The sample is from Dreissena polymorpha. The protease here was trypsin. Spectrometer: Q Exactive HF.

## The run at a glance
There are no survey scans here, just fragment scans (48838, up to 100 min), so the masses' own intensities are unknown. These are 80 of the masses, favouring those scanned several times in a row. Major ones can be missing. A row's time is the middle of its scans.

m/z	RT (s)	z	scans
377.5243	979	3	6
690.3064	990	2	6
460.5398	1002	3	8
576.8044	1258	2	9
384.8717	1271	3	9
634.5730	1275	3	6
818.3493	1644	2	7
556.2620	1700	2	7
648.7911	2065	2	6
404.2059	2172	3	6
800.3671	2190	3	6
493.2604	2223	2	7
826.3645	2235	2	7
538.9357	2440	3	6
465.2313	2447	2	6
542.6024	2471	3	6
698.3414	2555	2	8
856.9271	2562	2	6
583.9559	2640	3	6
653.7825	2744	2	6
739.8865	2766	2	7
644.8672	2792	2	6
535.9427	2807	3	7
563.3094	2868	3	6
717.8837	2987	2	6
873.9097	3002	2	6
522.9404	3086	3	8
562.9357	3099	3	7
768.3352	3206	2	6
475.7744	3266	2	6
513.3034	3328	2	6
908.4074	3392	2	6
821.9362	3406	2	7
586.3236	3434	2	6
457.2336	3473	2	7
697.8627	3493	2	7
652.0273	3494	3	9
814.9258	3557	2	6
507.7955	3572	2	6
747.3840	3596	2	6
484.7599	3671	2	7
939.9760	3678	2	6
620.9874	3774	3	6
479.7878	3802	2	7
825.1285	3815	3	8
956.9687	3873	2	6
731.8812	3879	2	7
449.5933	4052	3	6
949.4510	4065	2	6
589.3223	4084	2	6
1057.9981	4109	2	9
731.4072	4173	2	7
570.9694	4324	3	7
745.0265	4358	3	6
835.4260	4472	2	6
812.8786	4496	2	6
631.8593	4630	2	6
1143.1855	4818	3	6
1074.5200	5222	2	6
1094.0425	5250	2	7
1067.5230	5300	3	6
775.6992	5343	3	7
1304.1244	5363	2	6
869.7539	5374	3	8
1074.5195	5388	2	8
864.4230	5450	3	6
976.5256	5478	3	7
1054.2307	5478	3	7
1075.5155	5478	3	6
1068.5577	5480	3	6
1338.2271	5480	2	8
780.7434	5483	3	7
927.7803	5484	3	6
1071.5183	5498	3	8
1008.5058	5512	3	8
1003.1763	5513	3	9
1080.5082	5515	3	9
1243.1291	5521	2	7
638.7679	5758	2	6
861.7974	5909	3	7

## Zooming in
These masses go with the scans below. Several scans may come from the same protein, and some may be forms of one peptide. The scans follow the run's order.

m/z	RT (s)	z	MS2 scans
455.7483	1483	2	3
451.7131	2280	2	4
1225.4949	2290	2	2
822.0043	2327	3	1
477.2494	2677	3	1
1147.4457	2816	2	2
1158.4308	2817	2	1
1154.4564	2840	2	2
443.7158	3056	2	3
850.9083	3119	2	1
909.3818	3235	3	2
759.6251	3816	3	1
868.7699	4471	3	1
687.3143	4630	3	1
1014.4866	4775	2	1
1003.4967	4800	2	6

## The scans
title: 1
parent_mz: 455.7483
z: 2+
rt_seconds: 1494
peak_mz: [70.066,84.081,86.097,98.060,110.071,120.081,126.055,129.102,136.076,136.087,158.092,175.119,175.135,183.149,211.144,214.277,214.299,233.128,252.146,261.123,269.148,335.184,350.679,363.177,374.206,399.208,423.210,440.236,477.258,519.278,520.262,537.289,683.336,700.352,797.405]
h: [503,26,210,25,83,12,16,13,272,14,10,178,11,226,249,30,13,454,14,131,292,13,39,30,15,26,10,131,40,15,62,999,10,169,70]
Assigned peaks: y1+ 175.12, y4+ 440.24, y5+ 537.29, y5++ 269.15, y6+ 700.35, y6++ 350.68, y7+ 797.41, y7++ 399.21, b2+ 211.14, b3+ 374.21, y1-NH3+ 158.09, y4-NH3+ 423.21, y5-NH3+ 520.26, a2+ 183.15, internal PY-CO 233.13, internal PY 261.12, internal PGAH 363.18, imm(P) 70.07, imm(L/I) 86.10, imm(H) 110.07, imm(Y) 136.08
Assignment: LPYPGAHR
Reliability: 0.99
Could also be: none found

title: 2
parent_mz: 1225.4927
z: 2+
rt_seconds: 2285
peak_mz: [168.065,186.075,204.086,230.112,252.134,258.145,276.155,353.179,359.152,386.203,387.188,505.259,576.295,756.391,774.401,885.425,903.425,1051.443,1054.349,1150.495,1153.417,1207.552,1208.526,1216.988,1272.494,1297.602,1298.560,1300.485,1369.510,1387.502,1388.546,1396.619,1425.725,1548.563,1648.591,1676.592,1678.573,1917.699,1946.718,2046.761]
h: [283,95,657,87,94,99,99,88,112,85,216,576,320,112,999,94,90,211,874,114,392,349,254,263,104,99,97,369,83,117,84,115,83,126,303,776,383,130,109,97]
Assigned peaks: y2+ 276.16, y4+ 505.26, y5+ 576.30, y7+ 774.40, y8+ 903.43, y10+ 1150.50, y12+ 1396.62, b9+ 1054.35, b10+ 1153.42, b11+ 1300.49, b12+ 1387.50, b14+ 1676.59, b18+ 2046.76, y2-H2O+ 258.15, y3-H2O+ 386.20, y3-NH3+ 387.19, y7-H2O+ 756.39, y8-H2O+ 885.43, b12-H2O+ 1369.51, a11+ 1272.49, a14+ 1648.59, precursor-NH3++ 1216.99, internal TQ 230.11, internal TQE 359.15
Assignment: RC[Carbamidomethyl]GGC[Carbamidomethyl]C[Carbamidomethyl]TSDVFSC[Carbamidomethyl]EPTATQEK
Reliability: 0.99
Could also be: none found

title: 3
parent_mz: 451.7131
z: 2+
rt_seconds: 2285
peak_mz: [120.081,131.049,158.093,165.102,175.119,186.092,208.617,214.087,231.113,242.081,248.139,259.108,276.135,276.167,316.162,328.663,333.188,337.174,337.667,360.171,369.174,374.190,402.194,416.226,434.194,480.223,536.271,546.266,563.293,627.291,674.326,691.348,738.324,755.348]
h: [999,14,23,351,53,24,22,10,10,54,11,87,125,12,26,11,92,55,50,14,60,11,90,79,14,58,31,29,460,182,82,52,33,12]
Assigned peaks: y1+ 175.12, y2+ 276.17, y3+ 333.19, y4+ 480.22, y5+ 627.29, y6+ 755.35, b2+ 276.14, y1-NH3+ 158.09, y3-NH3+ 316.16, y4-CH4SO+ 416.23, y5-CH4SO+ 563.29, y6-CH4SO+ 691.35, y6-NH3+ 738.32, y6-H2O++ 369.17, b2-NH3+ 259.11, a2+ 248.14, imm(F) 120.08
Assignment: FQFM[Oxidation]GTR
Reliability: 0.99
Could also be: none found

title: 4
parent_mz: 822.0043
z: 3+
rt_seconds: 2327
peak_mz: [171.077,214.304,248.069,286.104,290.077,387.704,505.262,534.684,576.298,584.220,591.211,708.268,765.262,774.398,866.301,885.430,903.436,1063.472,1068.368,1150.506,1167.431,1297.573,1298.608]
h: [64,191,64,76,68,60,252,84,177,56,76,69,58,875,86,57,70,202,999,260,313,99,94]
Relative to scan 2, the neutral mass is about 14.02 Da heavier. Shared peaks include that scan's y4+, y5+, y7+, y8+ and y10+. Shifted by that mass: scan 2's b9+ to 1068.37, b10+ to 1167.43.
Assigned peaks: y4+ 505.26, y5+ 576.30, y7+ 774.40, y7++ 387.70, y8+ 903.44, y9+ 1063.47, y10+ 1150.51, y11+ 1297.57, b5+ 591.21, b6+ 765.26, b7+ 866.30, b9+ 1068.37, b9++ 534.68, b10+ 1167.43, b10++ 584.22, y8-H2O+ 885.43, internal SC[Carbamidomethyl] 248.07
Assignment: RC[Carbamidomethyl]GGC[Carbamidomethyl]C[Propionamide]TSDVFSC[Carbamidomethyl]EPTATQEK
Reliability: 0.90
Could also be: none found

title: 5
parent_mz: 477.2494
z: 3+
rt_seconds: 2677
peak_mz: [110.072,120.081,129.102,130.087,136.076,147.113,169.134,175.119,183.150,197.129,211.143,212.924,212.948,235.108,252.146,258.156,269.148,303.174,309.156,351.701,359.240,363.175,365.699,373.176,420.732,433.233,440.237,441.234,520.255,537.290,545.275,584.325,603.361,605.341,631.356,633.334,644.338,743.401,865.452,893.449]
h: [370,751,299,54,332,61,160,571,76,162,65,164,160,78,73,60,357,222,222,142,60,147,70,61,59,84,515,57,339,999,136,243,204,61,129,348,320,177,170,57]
Against scan 1, the neutral mass is about 519.24 Da heavier. The peaks in common include scan 1's y1+, y4+, y5+ and y5++. Moved by the same mass: that scan's b3+ to 893.45 (b7+ here).
Assigned peaks: y1+ 175.12, y4+ 440.24, y5+ 537.29, y5++ 269.15, y10++ 584.33, b4+ 520.26, b5+ 633.33, b6++ 365.70, b7+ 893.45, a2+ 235.11, a5+ 605.34, a7+ 865.45, internal LP-CO 183.15, internal LP 211.14, internal TR 258.16, internal PGAH 363.18, imm(H) 110.07, imm(F) 120.08, imm(Y) 136.08
Assignment: FDTRLPYPGAHR
Reliability: 0.99
Could also be: none found

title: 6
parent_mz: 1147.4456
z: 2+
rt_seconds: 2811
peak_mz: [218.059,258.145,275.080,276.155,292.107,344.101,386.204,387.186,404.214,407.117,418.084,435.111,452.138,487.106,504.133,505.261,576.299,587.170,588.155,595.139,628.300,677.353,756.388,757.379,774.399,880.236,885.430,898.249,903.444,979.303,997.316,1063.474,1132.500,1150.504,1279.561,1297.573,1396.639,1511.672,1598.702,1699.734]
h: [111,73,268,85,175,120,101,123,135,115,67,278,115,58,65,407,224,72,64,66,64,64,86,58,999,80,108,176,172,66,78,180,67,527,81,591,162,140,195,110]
Relative to scan 2, the neutral mass is about 156.09 Da lighter. The peaks in common include scan 2's y2+, y4+, y5+, y7+, y8+, y10+ and y12+. Moved by the same mass: that scan's b9+ to 898.25 (b8+ here), b10+ to 997.32 (b9+ here).
Assigned peaks: y2+ 276.16, y3+ 404.21, y4+ 505.26, y5+ 576.30, y7+ 774.40, y8+ 903.44, y9+ 1063.47, y10+ 1150.50, y11+ 1297.57, y12+ 1396.64, y13+ 1511.67, y14+ 1598.70, y15+ 1699.73, b2+ 218.06, b3+ 275.08, b4+ 435.11, b5+ 595.14, b8+ 898.25, b9+ 997.32, y2-H2O+ 258.15, y3-H2O+ 386.20, y3-NH3+ 387.19, y7-H2O+ 756.39, y7-NH3+ 757.38, y8-H2O+ 885.43, y10-H2O+ 1132.50, y11-H2O+ 1279.56, b8-H2O+ 880.24, b9-H2O+ 979.30, a4+ 407.12
Assignment: C[Carbamidomethyl]GGC[Carbamidomethyl]C[Carbamidomethyl]TSDVFSC[Carbamidomethyl]EPTATQEK
Reliability: 0.98
Could also be: none found

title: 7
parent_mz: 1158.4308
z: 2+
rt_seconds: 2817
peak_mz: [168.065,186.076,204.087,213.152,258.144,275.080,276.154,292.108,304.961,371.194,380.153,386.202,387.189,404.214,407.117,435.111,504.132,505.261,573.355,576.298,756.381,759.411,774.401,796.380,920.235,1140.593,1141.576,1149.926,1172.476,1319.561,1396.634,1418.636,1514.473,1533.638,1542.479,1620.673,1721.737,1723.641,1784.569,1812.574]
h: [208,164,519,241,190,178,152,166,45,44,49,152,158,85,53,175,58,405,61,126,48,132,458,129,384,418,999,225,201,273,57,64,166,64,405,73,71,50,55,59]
Against scan 6, the neutral mass is about 21.97 Da heavier. The peaks in common include that scan's b3+, b4+, y2+, y3+, y4+, y5+ and y7+. Moved by the same mass: that scan's y10+ to 1172.48, y11+ to 1319.56, y12+ to 1418.64, y13+ to 1533.64, y14+ to 1620.67.
Assigned peaks: y2+ 276.15, y3+ 404.21, y4+ 505.26, y5+ 576.30, y7+ 774.40, y10+ 1172.48, y11+ 1319.56, y12+ 1418.64, y13+ 1533.64, y14+ 1620.67, y15+ 1721.74, b3+ 275.08, b4+ 435.11, b13+ 1542.48, y2-H2O+ 258.14, y3-H2O+ 386.20, y3-NH3+ 387.19, y7-H2O+ 756.38, a4+ 407.12, a13+ 1514.47, precursor-NH3++ 1149.93, internal PTAT 371.19
Assignment: C[Carbamidomethyl]GGC[Carbamidomethyl]C[Carbamidomethyl]TSDVFSC[Carbamidomethyl]EPTATQEK, carrying a sodium ion in place of a proton (+21.982 Da) at an undetermined site
Reliability: 0.90
Could also be: none found

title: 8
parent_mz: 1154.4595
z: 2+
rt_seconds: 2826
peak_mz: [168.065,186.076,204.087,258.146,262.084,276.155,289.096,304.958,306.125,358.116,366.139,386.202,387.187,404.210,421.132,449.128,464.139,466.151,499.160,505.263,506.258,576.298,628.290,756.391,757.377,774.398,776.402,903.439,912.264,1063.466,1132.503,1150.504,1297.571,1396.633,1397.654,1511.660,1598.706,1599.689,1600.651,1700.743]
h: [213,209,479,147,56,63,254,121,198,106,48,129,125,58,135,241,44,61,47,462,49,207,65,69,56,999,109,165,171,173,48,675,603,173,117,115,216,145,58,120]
Against scan 6, the neutral mass is about 14.03 Da heavier. Shared peaks include that scan's y7+, y8+, y9+, y10+, y11+, y12+, y13+ and y14+. Shifted by that mass: that scan's b4+ to 449.13, b8+ to 912.26.
Assigned peaks: y2+ 276.16, y3+ 404.21, y4+ 505.26, y5+ 576.30, y7+ 774.40, y8+ 903.44, y9+ 1063.47, y10+ 1150.50, y11+ 1297.57, y12+ 1396.63, y13+ 1511.66, y14+ 1598.71, b3+ 289.10, b4+ 449.13, b8+ 912.26, y2-H2O+ 258.15, y3-H2O+ 386.20, y3-NH3+ 387.19, y7-H2O+ 756.39, y7-NH3+ 757.38, y10-H2O+ 1132.50, a4+ 421.13, internal C[Carbamidomethyl]T 262.08, internal PTATQE 628.29
Assignment: C[Propionamide]GGC[Carbamidomethyl]C[Carbamidomethyl]TSDVFSC[Carbamidomethyl]EPTATQEK
Reliability: 0.70
Could also be: other 0.30

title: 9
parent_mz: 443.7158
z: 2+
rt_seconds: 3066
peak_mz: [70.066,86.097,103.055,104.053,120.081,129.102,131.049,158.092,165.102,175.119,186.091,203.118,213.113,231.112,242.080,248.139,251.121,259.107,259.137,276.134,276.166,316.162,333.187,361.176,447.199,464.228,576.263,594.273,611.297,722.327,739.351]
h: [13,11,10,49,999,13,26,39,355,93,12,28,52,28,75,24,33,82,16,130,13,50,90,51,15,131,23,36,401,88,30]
Compared with scan 3, the neutral mass is about 15.99 Da lighter. Recurring here: that scan's b2+, y1+, y2+ and y3+. Shifted by that mass: that scan's y4+ to 464.23, y5+ to 611.30, y6+ to 739.35.
Assigned peaks: y1+ 175.12, y2+ 276.17, y3+ 333.19, y4+ 464.23, y5+ 611.30, y6+ 739.35, b2+ 276.13, y1-NH3+ 158.09, y2-NH3+ 259.14, y3-NH3+ 316.16, y4-NH3+ 447.20, y5-NH3+ 594.27, y6-NH3+ 722.33, y6-H2O++ 361.18, b2-NH3+ 259.11, a2+ 248.14, imm(M) 104.05, imm(F) 120.08
Assignment: FQFMGTR
Reliability: 0.99
Could also be: none found

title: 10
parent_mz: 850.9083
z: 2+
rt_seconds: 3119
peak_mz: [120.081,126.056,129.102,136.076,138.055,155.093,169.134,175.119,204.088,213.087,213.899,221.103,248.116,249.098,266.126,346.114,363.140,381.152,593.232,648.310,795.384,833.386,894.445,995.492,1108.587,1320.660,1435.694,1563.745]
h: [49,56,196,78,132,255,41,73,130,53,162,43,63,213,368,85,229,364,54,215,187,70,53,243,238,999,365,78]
Assigned peaks: y1+ 175.12, y5+ 648.31, y6+ 795.38, y7+ 894.45, y8+ 995.49, y9+ 1108.59, y11+ 1320.66, y12+ 1435.69, y13+ 1563.75, b2+ 266.13, b3+ 381.15, b5+ 593.23, b2-H2O+ 248.12, b2-NH3+ 249.10, b3-H2O+ 363.14, internal DP 213.09, imm(F) 120.08
Assignment: HQDPDITVFPTC[Propionamide]TR
Reliability: 0.70
Could also be: other 0.30

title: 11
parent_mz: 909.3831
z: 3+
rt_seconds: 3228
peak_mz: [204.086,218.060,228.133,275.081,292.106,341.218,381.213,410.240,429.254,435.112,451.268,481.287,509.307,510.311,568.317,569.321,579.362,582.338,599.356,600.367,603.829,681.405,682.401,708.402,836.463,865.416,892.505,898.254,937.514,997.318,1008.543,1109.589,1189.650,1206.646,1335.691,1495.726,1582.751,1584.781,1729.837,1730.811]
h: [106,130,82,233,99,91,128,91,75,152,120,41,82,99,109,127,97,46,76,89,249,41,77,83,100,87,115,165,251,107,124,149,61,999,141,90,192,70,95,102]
Against scan 6, the neutral mass is about 432.25 Da heavier. Recurring here: that scan's b2+, b3+, b4+, b8+ and b9+. Shifted by that mass: scan 6's y2+ to 708.40 (y5+ here), y3+ to 836.46 (y6+ here), y4+ to 937.51 (y7+ here), y5+ to 1008.54 (y8+ here), y7+ to 1206.65 (y10+ here).
Assigned peaks: y3+ 451.27, y4+ 579.36, y5+ 708.40, y6+ 836.46, y7+ 937.51, y8+ 1008.54, y9+ 1109.59, y10+ 1206.65, y10++ 603.83, y11+ 1335.69, y12+ 1495.73, y13+ 1582.75, y14+ 1729.84, y14++ 865.42, b2+ 218.06, b3+ 275.08, b4+ 435.11, b8+ 898.25, b9+ 997.32
Assignment: C[Carbamidomethyl]GGC[Carbamidomethyl]C[Carbamidomethyl]TSDVFSC[Carbamidomethyl]EPTATQEKYLR
Reliability: 0.99
Could also be: none found

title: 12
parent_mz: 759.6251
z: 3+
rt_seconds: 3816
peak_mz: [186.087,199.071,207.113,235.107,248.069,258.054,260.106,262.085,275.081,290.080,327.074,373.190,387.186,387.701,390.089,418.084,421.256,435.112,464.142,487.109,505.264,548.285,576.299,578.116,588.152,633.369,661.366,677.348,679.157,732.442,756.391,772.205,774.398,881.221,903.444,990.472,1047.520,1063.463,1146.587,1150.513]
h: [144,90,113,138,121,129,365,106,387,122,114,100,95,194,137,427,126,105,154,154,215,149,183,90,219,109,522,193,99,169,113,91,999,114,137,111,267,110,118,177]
Against scan 6, this peptide measures about 17.02 Da lighter. Recurring here: that scan's y4+, y5+, y7+, y8+, y9+ and y10+. Shifted by that mass: scan 6's b3+ to 258.05, b4+ to 418.08, b5+ to 578.12, b8+ to 881.22.
Assigned peaks: y4+ 505.26, y5+ 576.30, y6+ 677.35, y7+ 774.40, y7++ 387.70, y8+ 903.44, y9+ 1063.46, y10+ 1150.51, b3+ 258.05, b4+ 418.08, b5+ 578.12, b6+ 679.16, b8+ 881.22, y3-NH3+ 387.19, y7-H2O+ 756.39, a4+ 390.09, internal FS-CO 207.11, internal FS 235.11, internal SC[Carbamidomethyl] 248.07, internal C[Carbamidomethyl]T 262.09, internal GGC[Carbamidomethyl] 275.08, internal C[Carbamidomethyl]E 290.08, internal GGC[Carbamidomethyl]C[Carbamidomethyl] 435.11, internal C[Carbamidomethyl]TSD 464.14
Assignment: C[Pyro-carbamidomethyl]GGC[Carbamidomethyl]C[Carbamidomethyl]TSDVFSC[Carbamidomethyl]EPTATQEK
Reliability: 0.70
Could also be: other 0.30

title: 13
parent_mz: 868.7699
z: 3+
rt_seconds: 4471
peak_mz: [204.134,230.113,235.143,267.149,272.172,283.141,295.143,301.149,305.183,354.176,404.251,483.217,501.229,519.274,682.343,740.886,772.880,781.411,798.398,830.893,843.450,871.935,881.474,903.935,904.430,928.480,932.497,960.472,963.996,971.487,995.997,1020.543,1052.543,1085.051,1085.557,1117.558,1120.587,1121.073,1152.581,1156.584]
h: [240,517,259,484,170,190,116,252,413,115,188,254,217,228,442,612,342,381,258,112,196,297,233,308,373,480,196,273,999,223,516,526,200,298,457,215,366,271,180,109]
Assigned peaks: y2+ 272.17, y13++ 772.88, y15++ 903.94, y16++ 960.47, y17++ 996.00, y18++ 1052.54, y20++ 1152.58, b3+ 230.11, b4+ 301.15, b6+ 501.23, y8-H2O+ 928.48, y9-NH3+ 1085.56, y13-CH4SO++ 740.89, y15-CH4SO++ 871.94, y17-CH4SO++ 964.00, y18-CH4SO++ 1020.54, b4-H2O+ 283.14, b5-H2O+ 354.18, b6-H2O+ 483.22, y15++ M+1 904.43
Assignment: TGAAAEIALFDAC[Carbamidomethyl]NPREM[Oxidation]TIAIPR
Reliability: 0.90
Could also be: none found

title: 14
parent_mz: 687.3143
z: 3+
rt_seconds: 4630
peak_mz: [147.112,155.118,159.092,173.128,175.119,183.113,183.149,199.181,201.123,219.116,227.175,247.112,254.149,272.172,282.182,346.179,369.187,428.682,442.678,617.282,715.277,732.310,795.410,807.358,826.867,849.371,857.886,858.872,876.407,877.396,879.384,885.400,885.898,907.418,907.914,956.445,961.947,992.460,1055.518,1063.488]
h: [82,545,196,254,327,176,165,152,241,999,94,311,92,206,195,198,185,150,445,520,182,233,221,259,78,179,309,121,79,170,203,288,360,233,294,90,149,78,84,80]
Assigned peaks: y1+ 175.12, y2+ 272.17, y5+ 617.28, y6+ 732.31, y7+ 879.38, y8+ 992.46, y9+ 1063.49, y15++ 807.36, y16++ 857.89, y17++ 907.42, b2+ 247.11, b3+ 346.18, y3-NH3+ 369.19, y6-NH3+ 715.28, y16-NH3++ 849.37, b2-CH4SO+ 183.11, b3-CH4SO+ 282.18, a2+ 219.12, internal VT-CO 173.13, internal VT 201.12, y17++ M+1 907.91
Assignment: M[Oxidation]VVTGAAAEIALFDAC[Carbamidomethyl]NPR plus a calcium ion in place of two protons (+37.947 Da), site not determined
Reliability: 0.90
Could also be: none found

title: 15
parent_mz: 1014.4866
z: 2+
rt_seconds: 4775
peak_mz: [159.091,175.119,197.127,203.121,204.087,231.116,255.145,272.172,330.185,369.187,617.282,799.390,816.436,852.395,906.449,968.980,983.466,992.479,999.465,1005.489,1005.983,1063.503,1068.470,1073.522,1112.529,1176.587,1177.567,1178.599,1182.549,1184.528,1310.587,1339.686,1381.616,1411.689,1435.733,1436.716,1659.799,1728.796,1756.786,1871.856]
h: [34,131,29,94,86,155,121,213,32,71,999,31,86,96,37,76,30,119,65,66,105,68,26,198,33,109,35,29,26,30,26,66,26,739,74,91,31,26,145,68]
Against scan 14, the neutral mass is about 31.96 Da lighter. Shared peaks include that scan's y1+, y2+, y5+ and y9+.
Assigned peaks: y1+ 175.12, y2+ 272.17, y5+ 617.28, y9+ 1063.50, y10+ 1176.59, b2+ 231.12, b3+ 330.19, b9+ 852.40, b14+ 1411.69, b17+ 1756.79, y2-NH3+ 255.15, y3-NH3+ 369.19, y11-NH3+ 1310.59, y12-NH3+ 1381.62, a2+ 203.12, a17+ 1728.80, precursor-H2O++ 1005.49, precursor-NH3++ 1005.98
Assignment: MVVTGAAAEIALFDAC[Carbamidomethyl]NPR with a sodium ion in place of a proton (+21.982 Da); the site is not settled
Reliability: 0.90
Could also be: none found

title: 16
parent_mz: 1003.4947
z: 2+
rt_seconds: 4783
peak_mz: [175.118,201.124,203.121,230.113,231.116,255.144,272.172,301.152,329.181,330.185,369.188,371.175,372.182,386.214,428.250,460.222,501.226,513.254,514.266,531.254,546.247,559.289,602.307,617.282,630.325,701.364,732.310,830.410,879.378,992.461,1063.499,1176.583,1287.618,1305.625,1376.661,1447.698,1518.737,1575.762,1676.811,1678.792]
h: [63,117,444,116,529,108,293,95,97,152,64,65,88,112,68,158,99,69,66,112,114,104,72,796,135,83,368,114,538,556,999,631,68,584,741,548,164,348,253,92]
Compared with scan 15, this peptide measures about 21.98 Da lighter. Shared peaks include that scan's b2+, b3+, y1+, y2+, y5+, y9+ and y10+. Moved by the same mass: scan 15's b9+ to 830.41.
Assigned peaks: y1+ 175.12, y2+ 272.17, y3+ 386.21, y4+ 546.25, y5+ 617.28, y6+ 732.31, y7+ 879.38, y8+ 992.46, y9+ 1063.50, y10+ 1176.58, y11+ 1305.63, y12+ 1376.66, y13+ 1447.70, y14+ 1518.74, y15+ 1575.76, y16+ 1676.81, b2+ 231.12, b3+ 330.19, b6+ 559.29, b7+ 630.33, b8+ 701.36, b9+ 830.41, y2-NH3+ 255.14, y3-NH3+ 369.19, y11-H2O+ 1287.62, a2+ 203.12, internal VT 201.12, internal TGA 230.11, internal TGAA 301.15, internal VTGA 329.18
Assignment: MVVTGAAAEIALFDAC[Carbamidomethyl]NPR
Reliability: 0.99
Could also be: none found

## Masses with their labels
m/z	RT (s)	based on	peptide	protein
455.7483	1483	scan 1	LPYPGAHR	Platelet-derived growth factor (PDGF) family profile domain-containing protein (A0A9D4QTC7)
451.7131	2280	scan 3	FQFM[Oxidation]GTR	Platelet-derived growth factor (PDGF) family profile domain-containing protein (A0A9D4QTC7)
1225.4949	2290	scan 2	RC[Carbamidomethyl]GGC[Carbamidomethyl]C[Carbamidomethyl]TSDVFSC[Carbamidomethyl]EPTATQEK	Platelet-derived growth factor (PDGF) family profile domain-containing protein (A0A9D4QTC7)
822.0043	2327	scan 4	RC[Carbamidomethyl]GGC[Carbamidomethyl]C[Propionamide]TSDVFSC[Carbamidomethyl]EPTATQEK	Platelet-derived growth factor (PDGF) family profile domain-containing protein (A0A9D4QTC7)
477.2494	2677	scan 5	FDTRLPYPGAHR	Platelet-derived growth factor (PDGF) family profile domain-containing protein (A0A9D4QTC7)
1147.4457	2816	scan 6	C[Carbamidomethyl]GGC[Carbamidomethyl]C[Carbamidomethyl]TSDVFSC[Carbamidomethyl]EPTATQEK	Platelet-derived growth factor (PDGF) family profile domain-containing protein (A0A9D4QTC7)
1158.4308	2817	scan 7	C[Carbamidomethyl]GGC[Carbamidomethyl]C[Carbamidomethyl]TSDVFSC[Carbamidomethyl]EPTATQEK with a sodium ion in place of a proton (+21.982 Da); the site is not settled	Platelet-derived growth factor (PDGF) family profile domain-containing protein (A0A9D4QTC7)
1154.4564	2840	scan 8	C[Propionamide]GGC[Carbamidomethyl]C[Carbamidomethyl]TSDVFSC[Carbamidomethyl]EPTATQEK (uncertain)	Platelet-derived growth factor (PDGF) family profile domain-containing protein (A0A9D4QTC7), if the peptide is right
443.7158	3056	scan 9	FQFMGTR	Platelet-derived growth factor (PDGF) family profile domain-containing protein (A0A9D4QTC7)
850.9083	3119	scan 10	HQDPDITVFPTC[Propionamide]TR (uncertain)	Platelet-derived growth factor (PDGF) family profile domain-containing protein (A0A9D4QTC7), if the peptide is right
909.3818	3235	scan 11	C[Carbamidomethyl]GGC[Carbamidomethyl]C[Carbamidomethyl]TSDVFSC[Carbamidomethyl]EPTATQEKYLR	Platelet-derived growth factor (PDGF) family profile domain-containing protein (A0A9D4QTC7)
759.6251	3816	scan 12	C[Pyro-carbamidomethyl]GGC[Carbamidomethyl]C[Carbamidomethyl]TSDVFSC[Carbamidomethyl]EPTATQEK (uncertain)	Platelet-derived growth factor (PDGF) family profile domain-containing protein (A0A9D4QTC7), if the peptide is right
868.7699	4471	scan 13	TGAAAEIALFDAC[Carbamidomethyl]NPREM[Oxidation]TIAIPR	Platelet-derived growth factor (PDGF) family profile domain-containing protein (A0A9D4QTC7)
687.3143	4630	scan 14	M[Oxidation]VVTGAAAEIALFDAC[Carbamidomethyl]NPR and a calcium ion in place of two protons (+37.947 Da), position not fixed by the fragments	Platelet-derived growth factor (PDGF) family profile domain-containing protein (A0A9D4QTC7)
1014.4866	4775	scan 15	MVVTGAAAEIALFDAC[Carbamidomethyl]NPR plus a sodium ion in place of a proton (+21.982 Da), site not determined	Platelet-derived growth factor (PDGF) family profile domain-containing protein (A0A9D4QTC7)
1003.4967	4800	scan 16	MVVTGAAAEIALFDAC[Carbamidomethyl]NPR	Platelet-derived growth factor (PDGF) family profile domain-containing protein (A0A9D4QTC7)

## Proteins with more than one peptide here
- Scans 1, 2, 3, 4, 5, 6, 7, 9, 11, 13, 14, 15 and 16: 8 peptides of Platelet-derived growth factor (PDGF) family profile domain-containing protein (DPMN_116218, A0A9D4QTC7). These scans cover residues 66-92, 109-132 and 134-152 of its 363 residues. Scans 8, 10 and 12 may belong here too.